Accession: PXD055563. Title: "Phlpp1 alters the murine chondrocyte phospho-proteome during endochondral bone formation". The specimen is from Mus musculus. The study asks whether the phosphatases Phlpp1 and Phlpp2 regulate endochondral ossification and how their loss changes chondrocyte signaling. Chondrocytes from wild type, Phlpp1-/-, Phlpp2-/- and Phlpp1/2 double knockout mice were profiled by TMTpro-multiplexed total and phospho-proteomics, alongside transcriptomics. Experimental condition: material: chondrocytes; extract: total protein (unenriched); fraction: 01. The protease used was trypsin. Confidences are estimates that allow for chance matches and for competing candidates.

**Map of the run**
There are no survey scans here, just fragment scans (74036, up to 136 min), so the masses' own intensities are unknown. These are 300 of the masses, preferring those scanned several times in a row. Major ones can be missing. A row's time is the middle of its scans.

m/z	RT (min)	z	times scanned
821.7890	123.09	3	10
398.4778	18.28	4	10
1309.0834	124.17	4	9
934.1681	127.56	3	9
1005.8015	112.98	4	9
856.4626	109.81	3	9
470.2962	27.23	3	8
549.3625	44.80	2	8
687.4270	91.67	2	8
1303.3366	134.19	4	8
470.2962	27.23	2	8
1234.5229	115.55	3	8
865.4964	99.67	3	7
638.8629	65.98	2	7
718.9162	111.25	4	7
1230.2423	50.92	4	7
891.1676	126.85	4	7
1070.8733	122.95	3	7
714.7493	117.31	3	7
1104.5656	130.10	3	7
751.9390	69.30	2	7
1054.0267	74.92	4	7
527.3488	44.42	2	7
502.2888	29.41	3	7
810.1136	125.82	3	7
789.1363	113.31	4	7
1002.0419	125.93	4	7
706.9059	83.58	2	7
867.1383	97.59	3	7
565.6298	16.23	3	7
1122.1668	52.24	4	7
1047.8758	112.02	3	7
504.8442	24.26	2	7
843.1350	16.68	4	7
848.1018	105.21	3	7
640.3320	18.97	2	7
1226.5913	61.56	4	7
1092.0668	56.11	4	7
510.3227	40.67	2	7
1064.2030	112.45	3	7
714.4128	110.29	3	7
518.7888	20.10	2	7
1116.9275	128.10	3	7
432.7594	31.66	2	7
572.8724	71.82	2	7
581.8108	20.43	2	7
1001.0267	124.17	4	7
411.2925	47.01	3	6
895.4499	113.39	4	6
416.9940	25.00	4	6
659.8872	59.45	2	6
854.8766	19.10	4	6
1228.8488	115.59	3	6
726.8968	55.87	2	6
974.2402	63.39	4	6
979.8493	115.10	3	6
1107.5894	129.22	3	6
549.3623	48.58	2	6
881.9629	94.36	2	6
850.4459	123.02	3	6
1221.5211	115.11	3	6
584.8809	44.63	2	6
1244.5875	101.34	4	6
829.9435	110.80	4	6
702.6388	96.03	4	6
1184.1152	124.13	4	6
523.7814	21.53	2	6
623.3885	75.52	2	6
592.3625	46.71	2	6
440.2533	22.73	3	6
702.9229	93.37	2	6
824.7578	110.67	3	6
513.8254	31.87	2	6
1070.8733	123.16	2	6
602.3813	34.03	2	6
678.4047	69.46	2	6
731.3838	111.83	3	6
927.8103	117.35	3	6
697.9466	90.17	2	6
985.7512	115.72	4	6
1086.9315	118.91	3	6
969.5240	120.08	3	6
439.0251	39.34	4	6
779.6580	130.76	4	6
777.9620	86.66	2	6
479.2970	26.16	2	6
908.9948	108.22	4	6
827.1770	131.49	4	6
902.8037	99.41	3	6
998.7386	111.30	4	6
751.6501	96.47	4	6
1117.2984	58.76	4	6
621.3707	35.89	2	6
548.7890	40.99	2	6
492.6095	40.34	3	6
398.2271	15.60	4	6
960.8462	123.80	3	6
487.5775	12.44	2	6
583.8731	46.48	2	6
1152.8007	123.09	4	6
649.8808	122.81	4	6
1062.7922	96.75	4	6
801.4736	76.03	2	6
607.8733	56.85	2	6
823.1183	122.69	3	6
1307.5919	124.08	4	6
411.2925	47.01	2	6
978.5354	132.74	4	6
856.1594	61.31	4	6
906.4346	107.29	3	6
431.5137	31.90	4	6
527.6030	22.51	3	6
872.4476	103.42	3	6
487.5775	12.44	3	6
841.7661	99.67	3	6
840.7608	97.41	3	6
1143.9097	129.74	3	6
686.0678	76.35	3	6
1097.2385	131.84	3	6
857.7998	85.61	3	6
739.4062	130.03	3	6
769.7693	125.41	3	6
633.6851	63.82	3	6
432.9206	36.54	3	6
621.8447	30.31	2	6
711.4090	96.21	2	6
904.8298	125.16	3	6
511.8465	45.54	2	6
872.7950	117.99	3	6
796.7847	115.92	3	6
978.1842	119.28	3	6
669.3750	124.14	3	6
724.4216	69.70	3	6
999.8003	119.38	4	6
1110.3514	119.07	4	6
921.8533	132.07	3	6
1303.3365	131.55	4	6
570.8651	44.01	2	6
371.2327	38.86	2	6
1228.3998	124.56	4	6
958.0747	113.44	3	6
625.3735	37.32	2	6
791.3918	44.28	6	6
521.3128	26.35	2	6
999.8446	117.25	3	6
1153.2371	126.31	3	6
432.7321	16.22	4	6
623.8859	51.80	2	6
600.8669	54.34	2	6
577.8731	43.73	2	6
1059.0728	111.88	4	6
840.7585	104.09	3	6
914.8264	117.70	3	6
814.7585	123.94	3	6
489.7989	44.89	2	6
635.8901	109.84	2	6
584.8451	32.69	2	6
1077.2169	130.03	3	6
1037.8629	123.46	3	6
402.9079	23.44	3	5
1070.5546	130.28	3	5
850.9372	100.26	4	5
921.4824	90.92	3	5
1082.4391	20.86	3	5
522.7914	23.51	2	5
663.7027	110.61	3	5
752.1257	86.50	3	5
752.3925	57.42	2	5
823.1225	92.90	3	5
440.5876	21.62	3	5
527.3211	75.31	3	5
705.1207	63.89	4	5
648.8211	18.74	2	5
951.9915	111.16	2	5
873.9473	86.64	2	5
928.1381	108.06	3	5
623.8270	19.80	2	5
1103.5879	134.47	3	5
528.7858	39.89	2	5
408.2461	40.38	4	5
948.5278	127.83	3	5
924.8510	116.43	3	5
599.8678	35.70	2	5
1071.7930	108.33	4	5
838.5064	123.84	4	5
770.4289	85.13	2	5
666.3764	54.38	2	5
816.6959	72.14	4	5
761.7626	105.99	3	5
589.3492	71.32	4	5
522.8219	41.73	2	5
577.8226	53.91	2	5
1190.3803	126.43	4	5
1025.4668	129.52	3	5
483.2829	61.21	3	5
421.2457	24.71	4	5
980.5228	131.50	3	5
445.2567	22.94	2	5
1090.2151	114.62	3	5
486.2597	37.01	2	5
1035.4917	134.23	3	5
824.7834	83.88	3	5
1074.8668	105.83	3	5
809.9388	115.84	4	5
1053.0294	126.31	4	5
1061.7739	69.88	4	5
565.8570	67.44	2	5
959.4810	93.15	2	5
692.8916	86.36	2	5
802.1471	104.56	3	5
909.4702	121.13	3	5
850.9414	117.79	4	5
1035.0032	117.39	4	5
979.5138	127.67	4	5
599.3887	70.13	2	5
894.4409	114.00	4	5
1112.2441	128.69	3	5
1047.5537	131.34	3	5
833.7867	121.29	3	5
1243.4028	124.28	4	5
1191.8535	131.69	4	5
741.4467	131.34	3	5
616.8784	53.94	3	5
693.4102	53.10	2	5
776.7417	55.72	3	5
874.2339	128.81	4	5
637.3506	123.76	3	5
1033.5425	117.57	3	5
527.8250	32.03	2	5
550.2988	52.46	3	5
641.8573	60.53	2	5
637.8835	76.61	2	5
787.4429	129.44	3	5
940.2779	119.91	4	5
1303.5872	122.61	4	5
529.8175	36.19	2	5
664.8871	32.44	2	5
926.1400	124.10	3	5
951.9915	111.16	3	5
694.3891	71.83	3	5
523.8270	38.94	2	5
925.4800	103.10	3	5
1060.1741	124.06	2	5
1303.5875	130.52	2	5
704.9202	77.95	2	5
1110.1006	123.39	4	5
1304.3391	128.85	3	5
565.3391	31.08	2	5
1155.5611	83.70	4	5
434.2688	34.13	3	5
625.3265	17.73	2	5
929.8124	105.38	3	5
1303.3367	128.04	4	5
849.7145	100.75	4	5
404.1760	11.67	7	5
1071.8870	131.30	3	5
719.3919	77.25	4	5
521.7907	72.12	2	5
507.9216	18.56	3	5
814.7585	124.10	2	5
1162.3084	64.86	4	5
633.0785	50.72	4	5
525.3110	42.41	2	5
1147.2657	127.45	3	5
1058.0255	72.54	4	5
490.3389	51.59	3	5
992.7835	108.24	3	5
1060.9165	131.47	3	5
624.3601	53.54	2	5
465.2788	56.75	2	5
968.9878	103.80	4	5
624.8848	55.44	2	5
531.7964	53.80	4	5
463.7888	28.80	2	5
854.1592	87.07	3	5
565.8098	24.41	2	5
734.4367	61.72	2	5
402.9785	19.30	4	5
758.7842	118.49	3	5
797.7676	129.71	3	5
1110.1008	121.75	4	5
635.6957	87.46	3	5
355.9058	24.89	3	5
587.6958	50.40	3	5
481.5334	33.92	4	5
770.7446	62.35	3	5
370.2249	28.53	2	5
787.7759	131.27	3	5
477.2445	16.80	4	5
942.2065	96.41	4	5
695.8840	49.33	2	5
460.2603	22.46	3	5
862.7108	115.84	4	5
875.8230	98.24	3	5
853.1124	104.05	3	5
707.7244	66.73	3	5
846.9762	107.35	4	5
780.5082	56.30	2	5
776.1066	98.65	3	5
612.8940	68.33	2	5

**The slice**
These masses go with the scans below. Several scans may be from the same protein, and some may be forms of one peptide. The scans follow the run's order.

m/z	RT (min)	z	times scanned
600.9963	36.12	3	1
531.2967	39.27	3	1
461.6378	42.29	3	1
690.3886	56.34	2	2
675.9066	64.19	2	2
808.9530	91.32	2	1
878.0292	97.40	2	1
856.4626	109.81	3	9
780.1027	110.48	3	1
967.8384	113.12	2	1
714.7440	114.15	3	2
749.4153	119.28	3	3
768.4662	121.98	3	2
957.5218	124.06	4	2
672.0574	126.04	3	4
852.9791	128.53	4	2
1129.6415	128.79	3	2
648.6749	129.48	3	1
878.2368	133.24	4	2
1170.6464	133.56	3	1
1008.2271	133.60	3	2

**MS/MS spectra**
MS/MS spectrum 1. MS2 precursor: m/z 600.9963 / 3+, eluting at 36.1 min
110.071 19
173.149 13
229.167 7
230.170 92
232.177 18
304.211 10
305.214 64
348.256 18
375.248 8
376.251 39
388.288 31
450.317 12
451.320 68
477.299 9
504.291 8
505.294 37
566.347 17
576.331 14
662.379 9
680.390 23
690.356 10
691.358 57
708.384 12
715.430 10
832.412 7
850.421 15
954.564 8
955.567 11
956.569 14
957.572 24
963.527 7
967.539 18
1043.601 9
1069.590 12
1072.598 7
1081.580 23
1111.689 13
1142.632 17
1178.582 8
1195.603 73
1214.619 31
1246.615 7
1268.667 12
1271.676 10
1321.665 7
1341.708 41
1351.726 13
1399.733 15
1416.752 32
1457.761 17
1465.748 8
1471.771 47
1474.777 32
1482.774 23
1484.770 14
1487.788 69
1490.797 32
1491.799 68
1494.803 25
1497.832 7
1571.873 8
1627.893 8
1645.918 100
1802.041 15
Ions assigned: y_1+ +K[+304.2071] at 451.320, y_3+ +YT at 715.430, b_6+ at 850.421, b_6-H2O+ at 832.412, imm. H at 110.071, tag ion at 305.214
Best candidate: [+304.2071]-EGSQGSHVYTK[+304.2071], 0.90

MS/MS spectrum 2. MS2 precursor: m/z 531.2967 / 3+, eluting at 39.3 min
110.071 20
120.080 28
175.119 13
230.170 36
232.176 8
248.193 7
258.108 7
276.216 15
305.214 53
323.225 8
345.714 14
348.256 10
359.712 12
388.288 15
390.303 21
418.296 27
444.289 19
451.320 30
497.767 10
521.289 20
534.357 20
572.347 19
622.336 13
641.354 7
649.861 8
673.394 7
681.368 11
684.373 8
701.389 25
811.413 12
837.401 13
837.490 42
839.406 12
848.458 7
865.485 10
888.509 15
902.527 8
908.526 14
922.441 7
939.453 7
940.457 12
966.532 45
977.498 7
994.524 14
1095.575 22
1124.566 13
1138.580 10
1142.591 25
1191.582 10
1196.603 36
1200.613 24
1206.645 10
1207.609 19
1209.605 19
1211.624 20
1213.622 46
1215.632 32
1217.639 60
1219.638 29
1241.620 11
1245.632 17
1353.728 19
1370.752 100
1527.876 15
Ions assigned: y_1+ +K[+304.2071] at 451.320, b_3++ +[+304.2071]-RQE at 359.712, b_4+ +F at 865.485, b_5+ +E at 994.524, b_5++ at 497.767, y_2-CH4SO+ at 534.357, b_2-NH3+ at 572.347, b_3-NH3+ at 701.389, b_4-NH3+ at 848.458, b_5-NH3+ at 977.498, a_4+ at 837.490, a_5+ at 966.532, imm. F at 120.080, tag ion at 305.214
Best candidate: [+304.2071]-RQEFEM[+15.9949]K[+304.2071], 0.90

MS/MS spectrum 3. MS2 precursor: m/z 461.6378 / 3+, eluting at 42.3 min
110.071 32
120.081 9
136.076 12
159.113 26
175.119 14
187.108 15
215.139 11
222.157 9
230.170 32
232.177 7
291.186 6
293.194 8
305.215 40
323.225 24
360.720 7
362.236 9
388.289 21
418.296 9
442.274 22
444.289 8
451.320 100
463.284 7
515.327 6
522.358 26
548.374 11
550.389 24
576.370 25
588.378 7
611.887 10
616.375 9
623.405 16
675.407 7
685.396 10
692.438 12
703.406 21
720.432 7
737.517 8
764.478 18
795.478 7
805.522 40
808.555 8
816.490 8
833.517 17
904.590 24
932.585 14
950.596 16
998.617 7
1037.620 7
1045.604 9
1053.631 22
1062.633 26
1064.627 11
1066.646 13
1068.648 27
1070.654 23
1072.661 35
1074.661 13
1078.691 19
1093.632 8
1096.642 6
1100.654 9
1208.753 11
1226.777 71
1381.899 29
Ions assigned: y_1+ +K[+304.2071] at 451.320, y_2+ +V at 550.389, b_4+ at 720.432, b_4++ at 360.720, b_5+ +I at 833.517, b_6+ +V at 932.585, b_2-NH3+ at 515.327, b_3-NH3+ at 616.375, b_4-NH3+ at 703.406, b_5-NH3+ at 816.490, a_4+ at 692.438, a_5+ at 805.522, a_6+ at 904.590, tag ion at 305.215
Best candidate: [+304.2071]-RATSIVK[+304.2071], 0.85

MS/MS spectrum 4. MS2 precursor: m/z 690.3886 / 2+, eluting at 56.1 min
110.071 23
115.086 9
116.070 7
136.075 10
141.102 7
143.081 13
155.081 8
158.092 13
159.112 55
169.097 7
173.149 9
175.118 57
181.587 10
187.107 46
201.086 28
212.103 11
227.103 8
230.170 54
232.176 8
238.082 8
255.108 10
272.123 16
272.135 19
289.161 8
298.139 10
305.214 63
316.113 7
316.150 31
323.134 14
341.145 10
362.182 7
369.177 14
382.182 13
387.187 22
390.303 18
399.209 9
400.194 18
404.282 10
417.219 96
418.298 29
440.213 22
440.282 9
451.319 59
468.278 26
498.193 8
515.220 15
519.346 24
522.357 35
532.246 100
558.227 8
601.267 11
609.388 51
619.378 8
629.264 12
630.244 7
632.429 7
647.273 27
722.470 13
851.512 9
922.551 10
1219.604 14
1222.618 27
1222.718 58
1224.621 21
Ions assigned: y_1+ +K[+304.2071] at 451.319, y_2+ +A at 522.357, y_3+ +S at 609.388, y_4+ +L at 722.470, y_5+ +E at 851.512, y_6+ +A at 922.551, b_2+ +SV at 187.107, b_3+ +E at 316.150, b_4+ +A at 387.187, b_2-H2O+ at 169.097, b_3-H2O+ at 298.139, b_4-H2O+ at 369.177, b_5-H2O+ at 440.213, a_2+ at 159.112, EAA internal at 272.123, tag ion at 305.214
Best candidate: SVEAAAELSAK[+304.2071], 0.99

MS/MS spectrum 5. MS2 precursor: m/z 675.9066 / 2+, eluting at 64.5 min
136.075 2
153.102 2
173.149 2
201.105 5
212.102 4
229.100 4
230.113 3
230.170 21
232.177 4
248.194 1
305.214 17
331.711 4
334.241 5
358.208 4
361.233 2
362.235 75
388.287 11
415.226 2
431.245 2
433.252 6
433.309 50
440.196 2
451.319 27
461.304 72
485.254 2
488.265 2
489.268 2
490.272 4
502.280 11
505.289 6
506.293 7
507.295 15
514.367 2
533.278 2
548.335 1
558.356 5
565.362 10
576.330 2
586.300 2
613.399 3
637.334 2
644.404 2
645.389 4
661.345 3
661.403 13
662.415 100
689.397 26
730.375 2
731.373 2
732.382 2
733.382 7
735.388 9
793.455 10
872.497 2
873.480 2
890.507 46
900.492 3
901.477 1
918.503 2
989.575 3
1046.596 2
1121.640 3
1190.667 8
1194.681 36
Ions assigned: y_1+ +K[+304.2071] at 451.319, y_2+ +N at 565.362, y_3+ +P at 662.415, y_4+ +M at 793.455, y_5+ +P at 890.507, y_6+ +V at 989.575, b_1+ +[+304.2071]-G at 362.235, b_2+ +V at 461.304, b_3+ +P at 558.356, b_4+ +M at 689.397, b_6+ +PN at 900.492, y_2-NH3+ at 548.335, y_3-H2O+ at 644.404, y_3-NH3+ at 645.389, y_5-NH3+ at 873.480, a_1+ at 334.241, a_2+ at 433.309, a_4+ at 661.403, a_6+ at 872.497, PM-CO internal at 201.105, PN internal at 212.102, PM internal at 229.100, PMPN internal at 440.196, tag ion at 305.214
Best candidate: [+304.2071]-GVPMPNK[+304.2071], 0.99

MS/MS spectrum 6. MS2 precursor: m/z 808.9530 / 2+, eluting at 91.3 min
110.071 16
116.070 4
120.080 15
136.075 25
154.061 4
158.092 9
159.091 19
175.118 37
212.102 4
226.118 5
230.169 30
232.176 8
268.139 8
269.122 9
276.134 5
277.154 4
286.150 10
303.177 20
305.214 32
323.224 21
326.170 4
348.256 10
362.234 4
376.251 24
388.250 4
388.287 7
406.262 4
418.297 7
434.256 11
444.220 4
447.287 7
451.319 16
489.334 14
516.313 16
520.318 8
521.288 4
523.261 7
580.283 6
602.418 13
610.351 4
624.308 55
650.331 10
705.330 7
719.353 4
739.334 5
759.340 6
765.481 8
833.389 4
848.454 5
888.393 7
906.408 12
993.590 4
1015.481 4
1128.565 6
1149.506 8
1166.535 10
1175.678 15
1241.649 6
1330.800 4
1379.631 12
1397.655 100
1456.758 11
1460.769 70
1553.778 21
Ions assigned: y_1+ +R at 175.118, y_2+ +Q at 303.177, y_4+ +GY at 523.261, y_5+ +T at 624.308, y_6+ +N[+0.9840] at 739.334, y_8+ +YL at 1015.481, y_9+ +L at 1128.565, y_10+ +I at 1241.649, b_1+ +[+304.2071]-A at 376.251, b_2+ +I at 489.334, b_3+ +L at 602.418, b_4+ +Y at 765.481, b_6+ +LN[+0.9840] at 993.590, y_1-NH3+ at 158.092, y_2-NH3+ at 286.150, a_1+ at 348.256, imm. Y at 136.075, tag ion at 305.214
Best candidate: [+304.2071]-AILYLN[+0.9840]TGYQR, 0.99

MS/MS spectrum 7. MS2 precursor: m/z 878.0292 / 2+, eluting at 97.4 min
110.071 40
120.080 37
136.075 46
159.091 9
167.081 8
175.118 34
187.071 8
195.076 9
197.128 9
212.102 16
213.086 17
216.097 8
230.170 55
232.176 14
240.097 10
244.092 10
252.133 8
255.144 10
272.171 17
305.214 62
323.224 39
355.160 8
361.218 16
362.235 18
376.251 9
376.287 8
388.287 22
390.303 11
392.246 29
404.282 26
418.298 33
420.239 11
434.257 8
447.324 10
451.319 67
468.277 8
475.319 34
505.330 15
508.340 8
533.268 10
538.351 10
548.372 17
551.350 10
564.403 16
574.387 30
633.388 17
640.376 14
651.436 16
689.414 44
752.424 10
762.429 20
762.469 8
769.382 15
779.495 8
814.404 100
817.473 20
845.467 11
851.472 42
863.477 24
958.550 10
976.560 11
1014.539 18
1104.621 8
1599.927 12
Ions assigned: y_1+ +K[+304.2071] at 451.319, y_2+ +L at 564.403, y_3+ +S at 651.436, y_4+ +Q at 779.495, b_1+ +[+304.2071]-S at 392.246, b_2+ +L at 505.330, b_3+ +Q at 633.388, b_4+ +E at 762.429, b_5+ +T at 863.477, b_6+ +I at 976.560, b_7+ +Q at 1104.621, y_4-NH3+ at 762.469, b_5-H2O+ at 845.467, b_6-H2O+ at 958.550, tag ion at 305.214
Best candidate: [+304.2071]-SLQETIQSLK[+304.2071], 0.99

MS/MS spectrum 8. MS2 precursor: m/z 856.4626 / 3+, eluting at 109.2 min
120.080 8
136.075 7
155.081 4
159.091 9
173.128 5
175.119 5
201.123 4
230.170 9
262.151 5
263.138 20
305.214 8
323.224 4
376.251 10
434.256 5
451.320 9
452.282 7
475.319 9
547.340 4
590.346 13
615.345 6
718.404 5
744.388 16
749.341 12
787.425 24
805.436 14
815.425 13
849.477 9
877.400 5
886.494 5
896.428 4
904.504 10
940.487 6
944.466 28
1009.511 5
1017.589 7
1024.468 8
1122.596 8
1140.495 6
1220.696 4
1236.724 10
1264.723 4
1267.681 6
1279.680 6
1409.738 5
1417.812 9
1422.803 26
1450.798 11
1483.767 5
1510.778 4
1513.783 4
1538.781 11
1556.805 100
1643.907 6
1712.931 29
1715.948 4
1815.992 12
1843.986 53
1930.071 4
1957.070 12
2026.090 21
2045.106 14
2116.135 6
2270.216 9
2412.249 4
Ions assigned: b_1+ +[+304.2071]-A at 376.251, b_2+ +V at 475.319, b_3+ +D at 590.346, b_4+ +Q at 718.404, b_5+ +S at 805.436, b_6+ +V at 904.504, b_7+ +L at 1017.589, b_10+ +LMR at 1417.812, b_12+ +PE at 1643.907, b_14+ +AE at 1843.986, b_15+ +L at 1957.070, y_2-H2O+ at 263.138, b_5-H2O+ at 787.425, b_6-H2O+ at 886.494, b_16-H2O+ at 2026.090, b_19-NH3+ at 2270.216, a_14+ at 1815.992, imm. Y at 136.075, tag ion at 305.214
Best candidate: [+304.2071]-AVDQSVLLMRPEAELSAATVY, 0.99

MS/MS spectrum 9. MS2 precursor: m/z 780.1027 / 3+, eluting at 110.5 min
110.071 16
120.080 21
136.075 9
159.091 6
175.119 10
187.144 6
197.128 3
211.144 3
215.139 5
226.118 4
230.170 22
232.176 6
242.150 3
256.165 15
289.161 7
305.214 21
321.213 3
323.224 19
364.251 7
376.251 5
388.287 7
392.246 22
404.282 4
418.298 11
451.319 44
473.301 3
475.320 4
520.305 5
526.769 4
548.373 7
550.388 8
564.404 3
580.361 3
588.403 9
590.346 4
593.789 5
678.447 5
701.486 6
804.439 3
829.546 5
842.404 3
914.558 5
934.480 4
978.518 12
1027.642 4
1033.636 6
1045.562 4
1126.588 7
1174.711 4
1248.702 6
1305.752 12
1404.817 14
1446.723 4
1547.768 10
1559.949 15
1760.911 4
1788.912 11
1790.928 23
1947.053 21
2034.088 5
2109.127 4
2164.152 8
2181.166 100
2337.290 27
Ions assigned: -
Best candidate: unknown

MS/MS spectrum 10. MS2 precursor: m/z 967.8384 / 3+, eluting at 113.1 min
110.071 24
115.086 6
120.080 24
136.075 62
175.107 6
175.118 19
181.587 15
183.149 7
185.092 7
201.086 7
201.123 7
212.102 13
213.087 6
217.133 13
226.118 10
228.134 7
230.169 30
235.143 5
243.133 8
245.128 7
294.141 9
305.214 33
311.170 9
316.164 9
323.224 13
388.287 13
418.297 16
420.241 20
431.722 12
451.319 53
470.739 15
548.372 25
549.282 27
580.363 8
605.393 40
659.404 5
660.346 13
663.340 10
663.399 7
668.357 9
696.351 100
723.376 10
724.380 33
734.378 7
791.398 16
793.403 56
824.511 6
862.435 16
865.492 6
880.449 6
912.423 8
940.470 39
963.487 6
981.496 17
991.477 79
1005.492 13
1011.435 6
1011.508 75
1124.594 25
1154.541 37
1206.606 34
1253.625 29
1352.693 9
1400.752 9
Ions assigned: y_1+ +K[+304.2071] at 451.319, y_2+ +P at 548.372, y_3+ +G at 605.393, y_5+ +C[+57.0215]D at 880.449, y_6+ +T at 981.496, y_8+ +PQ at 1206.606, y_9++ +L at 660.346, b_1+ +[+304.2071]-D at 420.241, b_2+ +E at 549.282, b_3+ +F at 696.351, b_4+ +P at 793.403, b_5+ +F at 940.470, b_6+ +A at 1011.508, b_7+ +L at 1124.594, b_8+ +E at 1253.625, b_9+ +V at 1352.693, y_5-H2O+ at 862.435, y_5-H2O++ at 431.722, y_6-H2O+ at 963.487, a_3+ at 668.357, FP-CO internal at 217.133, PQ internal at 226.118, VQ internal at 228.134, LE internal at 243.133, FP internal at 245.128, PFA internal at 316.164, imm. F at 120.080, tag ion at 305.214
Best candidate: [+304.2071]-DEFPFALEVQTLPQTC[+57.0215]DGPK[+304.2071] with an M+1 precursor, 0.99

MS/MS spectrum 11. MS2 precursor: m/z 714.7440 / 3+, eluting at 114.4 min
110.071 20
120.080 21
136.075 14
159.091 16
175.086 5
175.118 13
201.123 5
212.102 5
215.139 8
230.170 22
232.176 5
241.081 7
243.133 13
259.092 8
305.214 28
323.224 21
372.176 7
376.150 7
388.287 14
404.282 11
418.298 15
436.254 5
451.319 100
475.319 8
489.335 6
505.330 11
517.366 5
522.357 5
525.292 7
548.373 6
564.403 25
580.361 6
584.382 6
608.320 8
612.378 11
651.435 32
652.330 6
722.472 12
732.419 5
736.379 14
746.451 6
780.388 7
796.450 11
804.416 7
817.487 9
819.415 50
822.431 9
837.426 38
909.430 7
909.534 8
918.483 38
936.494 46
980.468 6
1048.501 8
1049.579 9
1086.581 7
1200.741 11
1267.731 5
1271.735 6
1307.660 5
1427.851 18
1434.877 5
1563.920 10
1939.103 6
Ions assigned: y_1+ +K[+304.2071] at 451.319, y_2+ +I at 564.403, y_3+ +S at 651.435, y_4+ +A at 722.472, b_3+ +[+304.2071]-STD at 608.320, b_4+ +Q at 736.379, b_5+ +T at 837.426, b_6+ +V at 936.494, b_7+ +L at 1049.579, b_9+ +EE at 1307.660, b_5-H2O+ at 819.415, b_6-H2O+ at 918.483, TV internal at 201.123, LE-CO internal at 215.139, EE-H2O internal at 241.081, LE internal at 243.133, EE internal at 259.092, LEE internal at 372.176, tag ion at 305.214
Best candidate: [+304.2071]-STDQTVLEELASIK[+304.2071], 0.99

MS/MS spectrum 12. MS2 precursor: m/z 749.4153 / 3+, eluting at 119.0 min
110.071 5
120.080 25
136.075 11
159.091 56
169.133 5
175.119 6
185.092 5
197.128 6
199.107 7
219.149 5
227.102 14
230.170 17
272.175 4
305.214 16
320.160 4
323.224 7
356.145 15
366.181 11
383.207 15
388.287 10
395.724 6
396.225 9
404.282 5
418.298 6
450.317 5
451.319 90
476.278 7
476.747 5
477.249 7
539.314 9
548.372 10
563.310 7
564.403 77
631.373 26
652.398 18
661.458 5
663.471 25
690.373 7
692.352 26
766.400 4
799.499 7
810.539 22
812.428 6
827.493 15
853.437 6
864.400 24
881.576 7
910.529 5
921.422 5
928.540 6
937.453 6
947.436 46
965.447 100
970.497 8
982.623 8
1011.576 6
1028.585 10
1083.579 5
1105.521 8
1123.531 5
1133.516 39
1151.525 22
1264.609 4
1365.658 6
Ions assigned: y_1+ +K[+304.2071] at 451.319, y_2+ +L at 564.403, y_3+ +V at 663.471, y_4+ +F at 810.539, y_5+ +A at 881.576, y_6+ +T at 982.623, b_2+ +[+304.2071]-GN at 476.278, b_3+ +S at 563.310, b_4+ +E at 692.352, b_6+ +GN[+0.9840] at 864.400, b_7+ +T at 965.447, b_8+ +W at 1151.525, b_9+ +L at 1264.609, b_10+ +T at 1365.658, b_7-H2O+ at 947.436, b_8-H2O+ at 1133.516, a_7+ at 937.453, a_8+ at 1123.531, TAF internal at 320.160, imm. F at 120.080, imm. W at 159.091, tag ion at 305.214
Best candidate: [+304.2071]-GNSEGN[+0.9840]TWLTAFVLK[+304.2071], 0.98

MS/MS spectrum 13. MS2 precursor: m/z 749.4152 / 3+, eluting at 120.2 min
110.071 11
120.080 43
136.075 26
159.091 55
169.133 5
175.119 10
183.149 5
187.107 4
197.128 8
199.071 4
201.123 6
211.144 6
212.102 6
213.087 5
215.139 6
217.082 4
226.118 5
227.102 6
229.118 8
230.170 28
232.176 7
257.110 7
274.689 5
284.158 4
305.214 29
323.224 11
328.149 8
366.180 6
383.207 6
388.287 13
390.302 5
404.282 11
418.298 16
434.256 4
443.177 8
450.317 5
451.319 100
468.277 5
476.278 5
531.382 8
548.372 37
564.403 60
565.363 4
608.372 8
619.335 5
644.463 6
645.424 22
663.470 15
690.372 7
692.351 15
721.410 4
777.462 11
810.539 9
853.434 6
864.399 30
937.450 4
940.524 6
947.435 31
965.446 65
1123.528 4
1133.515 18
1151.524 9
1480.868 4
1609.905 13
Same precursor as scan 12. Recurring here: that scan's b_4+, b_6+, b_7+, b_8+, y_1+, y_2+, y_3+ and y_4+.
Ions assigned: y_1+ +K[+304.2071] at 451.319, y_2+ +L at 564.403, y_3+ +V at 663.470, y_4+ +F at 810.539, b_2+ +[+304.2071]-GN at 476.278, b_4+ +SE at 692.351, b_6+ +GN[+0.9840] at 864.399, b_7+ +T at 965.446, b_8+ +W at 1151.524, b_7-H2O+ at 947.435, b_8-H2O+ at 1133.515, a_7+ at 937.450, a_8+ at 1123.528, LT-H2O internal at 197.128, SE-H2O internal at 199.071, LT internal at 215.139, SE internal at 217.082, imm. F at 120.080, imm. W at 159.091, tag ion at 305.214
Best candidate: [+304.2071]-GNSEGN[+0.9840]TWLTAFVLK[+304.2071], 0.98

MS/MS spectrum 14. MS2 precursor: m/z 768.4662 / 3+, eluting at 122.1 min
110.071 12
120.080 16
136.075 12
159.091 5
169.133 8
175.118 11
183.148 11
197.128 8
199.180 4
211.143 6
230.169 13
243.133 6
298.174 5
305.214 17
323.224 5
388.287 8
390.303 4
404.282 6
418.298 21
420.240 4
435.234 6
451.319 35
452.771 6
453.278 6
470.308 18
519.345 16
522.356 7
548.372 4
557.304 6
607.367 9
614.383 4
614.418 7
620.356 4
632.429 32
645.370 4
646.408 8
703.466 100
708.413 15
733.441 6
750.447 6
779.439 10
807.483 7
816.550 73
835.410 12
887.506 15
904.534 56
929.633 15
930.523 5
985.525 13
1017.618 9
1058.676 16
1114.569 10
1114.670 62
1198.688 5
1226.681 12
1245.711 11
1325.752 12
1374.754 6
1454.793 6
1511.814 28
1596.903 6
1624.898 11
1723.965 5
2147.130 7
Ions assigned: y_1+ +R at 175.118, y_4+ +PVV at 470.308, y_5+ +H at 607.367, y_6+ +T at 708.413, y_7+ +V at 807.483, y_8+ +P at 904.534, y_8++ at 452.771, y_9+ +L at 1017.618, y_10+ +P at 1114.670, y_11+ +M at 1245.711, y_12+ +E at 1374.754, b_1+ +[+304.2071]-I at 418.298, b_2+ +T at 519.345, b_3+ +I at 632.429, b_4+ +A at 703.466, b_5+ +L at 816.550, b_6+ +L at 929.633, b_7+ +E at 1058.676, y_4-NH3+ at 453.278, y_8-NH3+ at 887.506, b_3-H2O+ at 614.418, a_1+ at 390.303, PV-CO internal at 169.133, PL-CO internal at 183.148, PV internal at 197.128, PL internal at 211.143, LE internal at 243.133, PVT internal at 298.174, PVTH internal at 435.234, PLPVTH internal at 645.370, imm. H at 110.071, tag ion at 305.214
Best candidate: [+304.2071]-ITIALLEMPLPVTHPVVR, 0.99

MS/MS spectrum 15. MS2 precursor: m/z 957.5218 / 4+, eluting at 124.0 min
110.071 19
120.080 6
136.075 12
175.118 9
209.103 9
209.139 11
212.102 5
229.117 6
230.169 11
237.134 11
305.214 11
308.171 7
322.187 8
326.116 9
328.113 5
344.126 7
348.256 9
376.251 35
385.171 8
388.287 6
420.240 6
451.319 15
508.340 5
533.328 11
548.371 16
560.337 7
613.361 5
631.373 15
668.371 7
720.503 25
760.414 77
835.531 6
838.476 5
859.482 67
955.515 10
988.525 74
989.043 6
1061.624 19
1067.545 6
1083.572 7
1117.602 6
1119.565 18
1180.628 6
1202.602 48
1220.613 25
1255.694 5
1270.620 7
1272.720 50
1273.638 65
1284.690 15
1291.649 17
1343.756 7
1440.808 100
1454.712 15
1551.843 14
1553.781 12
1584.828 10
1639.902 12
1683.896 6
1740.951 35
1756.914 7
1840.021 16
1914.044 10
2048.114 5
Ions assigned: y_1+ +R at 175.118, y_3+ +LK[+304.2071] at 720.503, y_4+ +D at 835.531, y_6+ +PE at 1061.624, y_8+ +PN at 1272.720, y_9+ +A at 1343.756, y_10+ +P at 1440.808, y_12+ +AQ at 1639.902, y_13+ +T at 1740.951, y_14+ +V at 1840.021, y_15++ +H at 989.043, y_16+ +A at 2048.114, b_1+ +[+304.2071]-A at 376.251, b_3+ +PS at 560.337, b_4+ +A at 631.373, b_5+ +E at 760.414, b_6+ +V at 859.482, b_7+ +E at 988.525, b_8+ +M at 1119.565, b_9+ +T at 1220.613, b_10+ +A at 1291.649, b_11+ +Y at 1454.712, b_12+ +V at 1553.781, y_8-NH3+ at 1255.694, y_11-NH3+ at 1551.843, b_4-H2O+ at 613.361, b_9-H2O+ at 1202.602, b_10-H2O+ at 1273.638, a_1+ at 348.256, AH internal at 209.103, HV-CO internal at 209.139, PN internal at 212.102, EV internal at 229.117, HV internal at 237.134, AHV internal at 308.171, LAH internal at 322.187, PSAE internal at 385.171, imm. H at 110.071, imm. Y at 136.075, tag ion at 305.214
Best candidate: [+304.2071]-APSAEVEMTAYVILAHVTAQPAPNPEDLK[+304.2071]R, 0.99

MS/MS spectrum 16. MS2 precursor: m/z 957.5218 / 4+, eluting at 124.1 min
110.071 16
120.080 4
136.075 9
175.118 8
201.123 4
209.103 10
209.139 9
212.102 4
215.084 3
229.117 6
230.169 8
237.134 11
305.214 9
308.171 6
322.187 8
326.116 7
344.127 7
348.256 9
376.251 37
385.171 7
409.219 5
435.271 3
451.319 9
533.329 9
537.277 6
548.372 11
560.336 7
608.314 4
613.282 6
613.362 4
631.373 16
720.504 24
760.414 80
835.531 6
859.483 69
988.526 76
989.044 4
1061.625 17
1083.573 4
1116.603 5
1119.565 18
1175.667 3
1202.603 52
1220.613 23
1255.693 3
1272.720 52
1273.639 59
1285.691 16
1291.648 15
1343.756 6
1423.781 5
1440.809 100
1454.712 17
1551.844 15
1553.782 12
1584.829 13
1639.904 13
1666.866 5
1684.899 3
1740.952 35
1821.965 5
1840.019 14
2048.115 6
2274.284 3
Same precursor as scan 15 and at about the same time. Recurring here: scan 15's y_8+, y_9+, y_10+, y_12+, y_13+, y_14+, y_15++ and y_16+.
Ions assigned: y_1+ +R at 175.118, y_3+ +LK[+304.2071] at 720.504, y_4+ +D at 835.531, y_6+ +PE at 1061.625, y_7+ +N at 1175.667, y_8+ +P at 1272.720, y_9+ +A at 1343.756, y_10+ +P at 1440.809, y_12+ +AQ at 1639.904, y_13+ +T at 1740.952, y_14+ +V at 1840.019, y_15++ +H at 989.044, y_16+ +A at 2048.115, y_18+ +IL at 2274.284, b_1+ +[+304.2071]-A at 376.251, b_3+ +PS at 560.336, b_4+ +A at 631.373, b_5+ +E at 760.414, b_6+ +V at 859.483, b_7+ +E at 988.526, b_8+ +M at 1119.565, b_9+ +T at 1220.613, b_10+ +A at 1291.648, b_11+ +Y at 1454.712, b_12+ +V at 1553.782, b_13+ +I at 1666.866, y_8-NH3+ at 1255.693, y_10-NH3+ at 1423.781, y_11-NH3+ at 1551.844, b_4-H2O+ at 613.362, b_9-H2O+ at 1202.603, b_10-H2O+ at 1273.639, a_1+ at 348.256, VT internal at 201.123, AH internal at 209.103, HV-CO internal at 209.139, PN internal at 212.102, EV internal at 229.117, HV internal at 237.134, AHV internal at 308.171, LAH internal at 322.187, PSAE internal at 385.171, AHVT internal at 409.219, ILAH internal at 435.271, PSAEVE internal at 613.282, imm. H at 110.071, imm. Y at 136.075, tag ion at 305.214
Best candidate: [+304.2071]-APSAEVEMTAYVILAHVTAQPAPNPEDLK[+304.2071]R, 0.99

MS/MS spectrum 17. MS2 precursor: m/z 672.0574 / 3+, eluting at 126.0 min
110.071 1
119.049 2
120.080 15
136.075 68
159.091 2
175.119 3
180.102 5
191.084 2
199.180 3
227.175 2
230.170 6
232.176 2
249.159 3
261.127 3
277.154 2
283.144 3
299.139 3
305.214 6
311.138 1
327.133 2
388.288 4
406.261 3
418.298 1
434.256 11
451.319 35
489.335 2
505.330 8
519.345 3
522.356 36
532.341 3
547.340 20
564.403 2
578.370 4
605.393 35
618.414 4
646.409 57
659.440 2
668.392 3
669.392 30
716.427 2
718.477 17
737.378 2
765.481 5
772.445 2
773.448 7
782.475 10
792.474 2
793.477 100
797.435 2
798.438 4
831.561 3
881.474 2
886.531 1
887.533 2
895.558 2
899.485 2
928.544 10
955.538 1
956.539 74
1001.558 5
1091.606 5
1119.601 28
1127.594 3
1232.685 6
Ions assigned: y_1+ +K[+304.2071] at 451.319, y_2+ +A at 522.356, y_3+ +M[+15.9949] at 669.392, y_4+ +I at 782.475, y_5+ +L at 895.558, b_1+ +[+304.2071]-E at 434.256, b_2+ +L at 547.340, b_3+ +V at 646.409, b_4+ +F at 793.477, b_5+ +Y at 956.539, b_6+ +Y at 1119.601, b_7+ +L at 1232.685, y_2-NH3+ at 505.330, y_3-CH4SO+ at 605.393, y_4-CH4SO+ at 718.477, y_5-CH4SO+ at 831.561, a_1+ at 406.261, a_2+ at 519.345, a_3+ at 618.414, a_4+ at 765.481, a_5+ at 928.544, a_6+ at 1091.606, LI-CO internal at 199.180, LI internal at 227.175, YL-CO internal at 249.159, IM[+15.9949] internal at 261.127, YL internal at 277.154, FY-CO internal at 283.144, YY-CO internal at 299.139, FY internal at 311.138, YY internal at 327.133, imm. F at 120.080, imm. Y at 136.075, tag ion at 305.214
Best candidate: [+304.2071]-ELVFYYLIM[+15.9949]AK[+304.2071], 0.99

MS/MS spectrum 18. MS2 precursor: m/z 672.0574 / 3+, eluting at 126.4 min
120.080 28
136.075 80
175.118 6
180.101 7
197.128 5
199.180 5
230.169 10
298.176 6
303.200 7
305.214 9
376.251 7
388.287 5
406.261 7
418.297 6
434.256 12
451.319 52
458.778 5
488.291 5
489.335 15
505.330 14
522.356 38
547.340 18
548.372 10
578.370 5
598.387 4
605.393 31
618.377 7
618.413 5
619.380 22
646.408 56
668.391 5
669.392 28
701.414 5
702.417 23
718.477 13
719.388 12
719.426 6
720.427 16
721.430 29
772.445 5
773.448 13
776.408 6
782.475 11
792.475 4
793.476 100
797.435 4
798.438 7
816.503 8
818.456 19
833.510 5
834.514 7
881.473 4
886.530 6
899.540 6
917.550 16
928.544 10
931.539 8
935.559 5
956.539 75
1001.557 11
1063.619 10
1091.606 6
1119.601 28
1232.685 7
Same precursor as scan 17 and at about the same time. The peaks in common include scan 17's b_4+, b_5+, b_6+, b_7+, y_1+, y_2+, y_3+ and y_4+.
Ions assigned: y_1+ +K[+304.2071] at 451.319, y_2+ +A at 522.356, y_3+ +M[+15.9949] at 669.392, y_4+ +I at 782.475, b_1+ +[+304.2071]-E at 434.256, b_2+ +L at 547.340, b_3+ +V at 646.408, b_4+ +F at 793.476, b_5+ +Y at 956.539, b_6+ +Y at 1119.601, b_7+ +L at 1232.685, y_2-NH3+ at 505.330, y_3-CH4SO+ at 605.393, y_4-CH4SO+ at 718.477, a_1+ at 406.261, a_3+ at 618.413, a_5+ at 928.544, a_6+ at 1091.606, imm. F at 120.080, imm. Y at 136.075, tag ion at 305.214
Best candidate: [+304.2071]-ELVFYYLIM[+15.9949]AK[+304.2071], 0.99

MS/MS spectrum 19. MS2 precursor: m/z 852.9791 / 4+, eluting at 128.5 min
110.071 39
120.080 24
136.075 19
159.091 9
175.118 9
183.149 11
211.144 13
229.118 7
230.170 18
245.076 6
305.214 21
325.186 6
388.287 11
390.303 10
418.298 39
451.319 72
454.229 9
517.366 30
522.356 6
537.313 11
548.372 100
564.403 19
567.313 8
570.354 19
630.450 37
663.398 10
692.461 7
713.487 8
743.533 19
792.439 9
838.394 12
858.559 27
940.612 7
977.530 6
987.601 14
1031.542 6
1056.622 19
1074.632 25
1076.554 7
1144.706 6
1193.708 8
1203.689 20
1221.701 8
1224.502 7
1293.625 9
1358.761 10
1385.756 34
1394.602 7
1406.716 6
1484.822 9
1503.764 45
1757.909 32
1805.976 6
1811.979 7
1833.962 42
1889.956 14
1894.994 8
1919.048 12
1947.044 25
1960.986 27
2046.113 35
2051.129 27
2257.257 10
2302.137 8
Ions assigned: y_1+ +K[+304.2071] at 451.319, y_2+ +P at 548.372, y_3+ +D at 663.398, y_4+ +E at 792.439, y_15+ at 2051.129, b_1+ +[+304.2071]-I at 418.298, b_2+ +V at 517.366, b_3+ +L at 630.450, b_4+ +L at 743.533, b_5+ +D at 858.559, b_6+ +E at 987.601, b_7+ +S at 1074.632, b_8+ +F at 1221.701, b_9+ +H at 1358.761, b_13+ at 1833.962, b_14+ +L at 1947.044, b_15+ +V at 2046.113, b_7-H2O+ at 1056.622, b_8-H2O+ at 1203.689, a_1+ at 390.303, a_8+ at 1193.708, a_13+ at 1805.976, a_14+ at 1919.048, PL-CO internal at 183.149, PL internal at 211.144, LD internal at 229.118, DE internal at 245.076, PLN internal at 325.186, imm. H at 110.071, imm. F at 120.080, imm. Y at 136.075, tag ion at 305.214
Best candidate: [+304.2071]-IVLLDESFHPLNELVPLVYVEDPK[+304.2071] and a sodium ion in place of a proton (+21.982 Da), position not fixed by the fragments, 0.90

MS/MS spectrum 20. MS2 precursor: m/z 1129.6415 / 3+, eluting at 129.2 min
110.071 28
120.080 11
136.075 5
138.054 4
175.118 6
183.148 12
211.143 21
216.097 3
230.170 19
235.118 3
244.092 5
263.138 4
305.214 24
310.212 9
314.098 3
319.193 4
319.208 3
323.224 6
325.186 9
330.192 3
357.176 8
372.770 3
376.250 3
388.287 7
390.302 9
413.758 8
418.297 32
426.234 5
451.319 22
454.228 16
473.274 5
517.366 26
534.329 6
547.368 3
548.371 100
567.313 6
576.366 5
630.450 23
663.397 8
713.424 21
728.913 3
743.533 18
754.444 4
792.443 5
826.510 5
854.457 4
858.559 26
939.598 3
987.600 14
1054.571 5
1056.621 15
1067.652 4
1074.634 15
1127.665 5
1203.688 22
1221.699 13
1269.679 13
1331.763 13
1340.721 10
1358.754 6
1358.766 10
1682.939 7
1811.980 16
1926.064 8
Compared with scan 19, this peptide measures about 21.98 Da lighter. Shared peaks include scan 19's b_6+, b_7+, b_8+, b_9+, y_1+, y_2+, y_3+ and y_4+. Moved by the same mass: that scan's b_13+ to 1811.980.
Ions assigned: y_1+ +K[+304.2071] at 451.319, y_2+ +P at 548.371, y_3+ +D at 663.397, y_4+ +E at 792.443, y_6+ +YV at 1054.571, b_1+ +[+304.2071]-I at 418.297, b_2+ +V at 517.366, b_3+ +L at 630.450, b_4+ +L at 743.533, b_5+ +D at 858.559, b_6+ +E at 987.600, b_7+ +S at 1074.634, b_8+ +F at 1221.699, b_9+ +H at 1358.766, b_12+ +PLN at 1682.939, b_13+ +E at 1811.980, b_7-H2O+ at 1056.621, b_8-H2O+ at 1203.688, a_1+ at 390.302, PL-CO internal at 183.148, PL internal at 211.143, NE-CO internal at 216.097, HP internal at 235.118, NE internal at 244.092, VY internal at 263.138, LVP internal at 310.212, PLN internal at 325.186, LNE internal at 357.176, PLNE internal at 454.228, PLVY internal at 473.274, PLNEL internal at 567.313, imm. H at 110.071, imm. F at 120.080, imm. Y at 136.075, tag ion at 305.214
Best candidate: [+304.2071]-IVLLDESFHPLNELVPLVYVEDPK[+304.2071], 0.99

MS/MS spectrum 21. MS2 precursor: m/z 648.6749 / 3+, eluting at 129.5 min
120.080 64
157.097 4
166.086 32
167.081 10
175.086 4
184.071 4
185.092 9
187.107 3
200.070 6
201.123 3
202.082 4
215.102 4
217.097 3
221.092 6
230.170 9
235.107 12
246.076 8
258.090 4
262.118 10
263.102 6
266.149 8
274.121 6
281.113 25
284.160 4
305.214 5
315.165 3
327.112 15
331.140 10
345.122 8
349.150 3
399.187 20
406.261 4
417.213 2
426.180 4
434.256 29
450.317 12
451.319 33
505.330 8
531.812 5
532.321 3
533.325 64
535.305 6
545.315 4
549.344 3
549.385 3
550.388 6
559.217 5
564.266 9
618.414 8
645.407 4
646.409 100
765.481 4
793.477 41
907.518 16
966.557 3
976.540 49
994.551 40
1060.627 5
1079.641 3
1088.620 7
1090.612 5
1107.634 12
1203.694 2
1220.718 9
Ions assigned: y_1+ +F at 166.086, y_2+ +D at 281.113, y_5+ +PSV at 564.266, b_1+ +[+304.2071]-E at 434.256, b_2+ +V at 533.325, b_3+ +I at 646.409, b_4+ +F at 793.477, b_5+ +N at 907.518, b_6+ +S at 994.551, b_7+ +L at 1107.634, b_8+ +L at 1220.718, y_2-H2O+ at 263.102, b_6-H2O+ at 976.540, b_7-NH3+ at 1090.612, b_8-NH3+ at 1203.694, a_1+ at 406.261, a_2+ at 505.330, a_3+ at 618.414, a_4+ at 765.481, a_6+ at 966.557, a_7+ at 1079.641, PS-CO internal at 157.097, PS-H2O internal at 167.081, NS-H2O internal at 184.071, PS internal at 185.092, SV internal at 187.107, SL internal at 201.123, NS internal at 202.082, VD internal at 215.102, C[+57.0215]P internal at 258.090, FN internal at 262.118, PSV-H2O internal at 266.149, LC[+57.0215] internal at 274.121, PSV internal at 284.160, NSL internal at 315.165, C[+57.0215]PS-H2O internal at 327.112, FNS-H2O internal at 331.140, C[+57.0215]PS internal at 345.122, FNS internal at 349.150, PSVD internal at 399.187, imm. F at 120.080, tag ion at 305.214
Best candidate: [+304.2071]-EVIFNSLLC[+57.0215]PSVDF, 0.99

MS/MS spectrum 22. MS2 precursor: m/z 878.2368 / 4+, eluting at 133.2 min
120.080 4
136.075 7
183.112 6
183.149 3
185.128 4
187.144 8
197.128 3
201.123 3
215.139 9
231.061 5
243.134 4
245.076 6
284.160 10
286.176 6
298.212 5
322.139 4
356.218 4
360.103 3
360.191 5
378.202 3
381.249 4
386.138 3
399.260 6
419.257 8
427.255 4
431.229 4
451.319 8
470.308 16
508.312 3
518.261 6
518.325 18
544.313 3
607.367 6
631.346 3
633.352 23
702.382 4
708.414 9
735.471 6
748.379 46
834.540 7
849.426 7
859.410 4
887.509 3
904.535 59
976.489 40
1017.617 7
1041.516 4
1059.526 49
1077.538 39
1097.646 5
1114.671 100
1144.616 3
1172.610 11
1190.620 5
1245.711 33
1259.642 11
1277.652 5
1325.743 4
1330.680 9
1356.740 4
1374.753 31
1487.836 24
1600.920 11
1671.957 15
Against scan 14, this peptide measures about 1206.54 Da heavier. Shared peaks include that scan's y_4+, y_5+, y_6+, y_8+, y_9+, y_10+, y_11+ and y_12+.
Ions assigned: y_4+ at 470.308, y_5+ +H at 607.367, y_6+ +T at 708.414, y_8+ +PV at 904.535, y_9+ +L at 1017.617, y_10+ +P at 1114.671, y_11+ +M at 1245.711, y_12+ +E at 1374.753, y_13+ +L at 1487.836, y_14+ +L at 1600.920, y_15+ +A at 1671.957, b_2+ +[+304.2071]-GG at 419.257, b_3+ +V at 518.325, b_4+ +D at 633.352, b_5+ +D at 748.379, b_7+ +EV at 976.489, b_8+ +T at 1077.538, b_9+ +L at 1190.620, b_10+ +S at 1277.652, y_8-NH3+ at 887.509, y_10-NH3+ at 1097.646, y_12-H2O+ at 1356.740, b_6-H2O+ at 859.410, b_8-H2O+ at 1059.526, b_9-H2O+ at 1172.610, b_10-H2O+ at 1259.642, b_11-H2O+ at 1330.680, VT-H2O internal at 183.112, IA internal at 185.128, TL-CO internal at 187.144, PV internal at 197.128, VT internal at 201.123, TL internal at 215.139, DD internal at 231.061, LE internal at 243.134, DE internal at 245.076, TIA internal at 286.176, IAL internal at 298.212, SAY internal at 322.139, LLE internal at 356.218, DDE internal at 360.103, YIT-H2O internal at 360.191, YIT internal at 378.202, ITIA internal at 399.260, ALLE internal at 427.255, PLPVT internal at 508.312, imm. Y at 136.075
Best candidate: [+304.2071]-GGVDDEVTLSAYITIALLEMPLPVTHPVVR, 0.99

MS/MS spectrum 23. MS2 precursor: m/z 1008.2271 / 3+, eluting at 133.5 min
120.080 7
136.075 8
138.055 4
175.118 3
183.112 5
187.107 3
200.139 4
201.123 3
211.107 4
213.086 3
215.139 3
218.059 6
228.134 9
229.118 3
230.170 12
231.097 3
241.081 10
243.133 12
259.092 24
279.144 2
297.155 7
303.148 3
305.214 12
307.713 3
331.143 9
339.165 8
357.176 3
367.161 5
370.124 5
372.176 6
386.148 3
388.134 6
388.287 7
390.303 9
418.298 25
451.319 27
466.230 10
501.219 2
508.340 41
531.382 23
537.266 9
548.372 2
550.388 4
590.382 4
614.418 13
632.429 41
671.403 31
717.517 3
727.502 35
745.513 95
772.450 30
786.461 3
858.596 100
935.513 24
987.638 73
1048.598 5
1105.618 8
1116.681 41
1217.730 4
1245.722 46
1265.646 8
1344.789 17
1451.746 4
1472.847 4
Ions assigned: y_1+ +K[+304.2071] at 451.319, y_2+ +G at 508.340, y_3+ +Y at 671.403, y_4+ +T at 772.450, y_5+ +Y at 935.513, y_6+ +L at 1048.598, y_7+ +G at 1105.618, y_8+ +C[+57.0215] at 1265.646, y_10+ +SV at 1451.746, b_1+ +[+304.2071]-I at 418.298, b_2+ +I at 531.382, b_3+ +T at 632.429, b_4+ +I at 745.513, b_5+ +L at 858.596, b_6+ +E at 987.638, b_7+ +E at 1116.681, b_8+ +E at 1245.722, b_9+ +V at 1344.789, b_10+ +Q at 1472.847, b_3-H2O+ at 614.418, b_4-H2O+ at 727.502, a_1+ at 390.303, a_4+ at 717.517, a_8+ at 1217.730, VS internal at 187.107, VQ-CO internal at 200.139, EV-CO internal at 201.123, EV-H2O internal at 211.107, IT internal at 215.139, C[+57.0215]G internal at 218.059, VQ internal at 228.134, EV internal at 229.118, EE-CO internal at 231.097, EE-H2O internal at 241.081, LE internal at 243.133, EE internal at 259.092, C[+57.0215]GL internal at 331.143, EVQ-H2O internal at 339.165, EVQ internal at 357.176, EEE-H2O internal at 370.124, LEE internal at 372.176, EEE internal at 388.134, LEEE internal at 501.219, imm. Y at 136.075, tag ion at 305.214
Best candidate: [+304.2071]-IITILEEEVQVSVC[+57.0215]GLYTYGK[+304.2071], 0.99

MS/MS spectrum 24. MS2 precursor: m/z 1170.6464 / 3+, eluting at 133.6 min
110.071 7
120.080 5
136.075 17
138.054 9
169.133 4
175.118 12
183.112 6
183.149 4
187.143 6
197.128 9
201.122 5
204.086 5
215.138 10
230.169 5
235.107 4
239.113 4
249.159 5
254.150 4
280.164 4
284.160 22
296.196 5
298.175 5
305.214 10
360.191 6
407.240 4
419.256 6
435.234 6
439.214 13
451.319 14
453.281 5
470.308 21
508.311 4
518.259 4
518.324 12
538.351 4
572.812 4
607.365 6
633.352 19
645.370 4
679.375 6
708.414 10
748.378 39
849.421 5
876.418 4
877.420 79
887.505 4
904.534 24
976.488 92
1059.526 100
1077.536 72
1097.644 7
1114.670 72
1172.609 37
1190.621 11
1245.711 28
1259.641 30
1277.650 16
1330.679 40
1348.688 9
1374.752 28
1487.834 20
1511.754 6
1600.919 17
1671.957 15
The same neutral mass as scan 22, in a different charge state and at about the same time. Shared peaks include scan 22's y_6+, y_8+, y_10+, y_11+, y_12+, y_13+, y_14+ and y_15+.
Ions assigned: y_1+ +R at 175.118, y_4+ +PVV at 470.308, y_5+ +H at 607.365, y_6+ +T at 708.414, y_8+ +PV at 904.534, y_10+ +PL at 1114.670, y_11+ +M at 1245.711, y_12+ +E at 1374.752, y_13+ +L at 1487.834, y_14+ +L at 1600.919, y_15+ +A at 1671.957, b_2+ +[+304.2071]-GG at 419.256, b_3+ +V at 518.324, b_4+ +D at 633.352, b_5+ +D at 748.378, b_6+ +E at 877.420, b_7+ +V at 976.488, b_8+ +T at 1077.536, b_9+ +L at 1190.621, b_10+ +S at 1277.650, b_11+ +A at 1348.688, b_12+ +Y at 1511.754, y_4-NH3+ at 453.281, y_8-NH3+ at 887.505, y_10-NH3+ at 1097.644, b_8-H2O+ at 1059.526, b_9-H2O+ at 1172.609, b_10-H2O+ at 1259.641, b_11-H2O+ at 1330.679, a_6+ at 849.421, PV-CO internal at 169.133, VT-H2O internal at 183.112, TL-CO internal at 187.143, PV internal at 197.128, VT internal at 201.122, TL internal at 215.138, AY internal at 235.107, TH internal at 239.113, PVT-H2O internal at 280.164, PVV internal at 296.196, PVT internal at 298.175, PVTH internal at 435.234, PLPVT internal at 508.311, PLPVTH internal at 645.370, imm. H at 110.071, imm. Y at 136.075, tag ion at 305.214
Best candidate: [+304.2071]-GGVDDEVTLSAYITIALLEMPLPVTHPVVR, 0.99

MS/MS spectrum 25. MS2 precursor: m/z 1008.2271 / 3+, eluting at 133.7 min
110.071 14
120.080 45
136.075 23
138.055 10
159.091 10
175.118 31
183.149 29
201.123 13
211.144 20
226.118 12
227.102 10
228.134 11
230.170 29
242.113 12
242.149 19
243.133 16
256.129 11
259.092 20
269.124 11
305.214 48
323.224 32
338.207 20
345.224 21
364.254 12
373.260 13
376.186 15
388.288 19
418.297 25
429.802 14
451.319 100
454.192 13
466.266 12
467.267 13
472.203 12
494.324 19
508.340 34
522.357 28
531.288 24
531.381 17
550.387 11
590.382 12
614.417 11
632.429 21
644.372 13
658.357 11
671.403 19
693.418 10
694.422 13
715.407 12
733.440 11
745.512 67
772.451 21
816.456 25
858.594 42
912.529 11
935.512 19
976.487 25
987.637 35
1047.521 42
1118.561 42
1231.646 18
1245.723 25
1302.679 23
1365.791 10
Same precursor as scan 23 and at about the same time. Recurring here: that scan's b_5+, b_6+, b_8+, y_1+, y_2+, y_3+, y_4+ and y_5+.
Ions assigned: y_1+ +K[+304.2071] at 451.319, y_2+ +G at 508.340, y_3+ +Y at 671.403, y_4+ +T at 772.451, y_5+ +Y at 935.512, b_1+ +[+304.2071]-I at 418.297, b_2+ +I at 531.381, b_3+ +T at 632.429, b_4+ +I at 745.512, b_5+ +L at 858.594, b_6+ +E at 987.637, b_8+ +EE at 1245.723, b_3-H2O+ at 614.417, imm. Y at 136.075, tag ion at 305.214
Best candidate: [+304.2071]-IITILEEEVQVSVC[+57.0215]GLYTYGK[+304.2071], 0.99

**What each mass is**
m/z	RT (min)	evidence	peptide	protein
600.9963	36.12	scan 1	[+304.2071]-EGSQGSHVYTK[+304.2071]	A2M of Bos taurus, a contaminant
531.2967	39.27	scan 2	[+304.2071]-RQEFEM[+15.9949]K[+304.2071]	A2M of Bos taurus, a contaminant
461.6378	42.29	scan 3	[+304.2071]-RATSIVK[+304.2071]	A2M of Bos taurus, a contaminant
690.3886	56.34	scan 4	SVEAAAELSAK[+304.2071]	Ptms
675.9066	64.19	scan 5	[+304.2071]-GVPMPNK[+304.2071]	A2M of Bos taurus, a contaminant
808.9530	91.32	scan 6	[+304.2071]-AILYLN[+0.9840]TGYQR	A2M of Bos taurus, a contaminant
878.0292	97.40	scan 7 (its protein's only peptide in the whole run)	[+304.2071]-SLQETIQSLK[+304.2071]	Tmem214 (rests on one peptide)
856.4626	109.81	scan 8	[+304.2071]-AVDQSVLLMRPEAELSAATVY	A2M of Bos taurus, a contaminant
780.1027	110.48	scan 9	no label	-
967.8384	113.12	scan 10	[+304.2071]-DEFPFALEVQTLPQTC[+57.0215]DGPK[+304.2071] with an M+1 precursor	A2M of Bos taurus, a contaminant
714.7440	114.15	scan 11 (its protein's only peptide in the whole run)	[+304.2071]-STDQTVLEELASIK[+304.2071]	Ranbp9 (rests on one peptide)
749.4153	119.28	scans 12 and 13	[+304.2071]-GNSEGN[+0.9840]TWLTAFVLK[+304.2071]	A2M of Bos taurus, a contaminant
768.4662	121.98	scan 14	[+304.2071]-ITIALLEMPLPVTHPVVR	A2M of Bos taurus, a contaminant
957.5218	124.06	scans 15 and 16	[+304.2071]-APSAEVEMTAYVILAHVTAQPAPNPEDLK[+304.2071]R	A2M of Bos taurus, a contaminant
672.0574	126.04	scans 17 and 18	[+304.2071]-ELVFYYLIM[+15.9949]AK[+304.2071]	A2M of Bos taurus, a contaminant
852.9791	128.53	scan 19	[+304.2071]-IVLLDESFHPLNELVPLVYVEDPK[+304.2071] plus a sodium ion in place of a proton (+21.982 Da), site not determined	A2M of Bos taurus, a contaminant
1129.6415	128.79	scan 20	[+304.2071]-IVLLDESFHPLNELVPLVYVEDPK[+304.2071]	A2M of Bos taurus, a contaminant
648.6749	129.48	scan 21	[+304.2071]-EVIFNSLLC[+57.0215]PSVDF	A2M of Bos taurus, a contaminant
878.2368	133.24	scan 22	[+304.2071]-GGVDDEVTLSAYITIALLEMPLPVTHPVVR	A2M of Bos taurus, a contaminant
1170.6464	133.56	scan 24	[+304.2071]-GGVDDEVTLSAYITIALLEMPLPVTHPVVR	A2M of Bos taurus, a contaminant
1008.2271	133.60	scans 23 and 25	[+304.2071]-IITILEEEVQVSVC[+57.0215]GLYTYGK[+304.2071]	A2M of Bos taurus, a contaminant

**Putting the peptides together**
- Scans 1, 2, 3, 5, 6, 8, 10, 12, 13, 14, 15, 16, 17, 18, 19, 20, 21, 22, 23, 24 and 25: 15 peptides of Alpha-2-macroglobulin (A2M, Q7SIH1, Bos taurus), a common contaminant. These scans cover residues 148-171, 238-258, 313-319, 376-382, 492-502, 599-619, 914-927, 1041-1051, 1070-1084, 1130-1159, 1174-1184, 1238-1273 and 1374-1393 of its 1510 residues.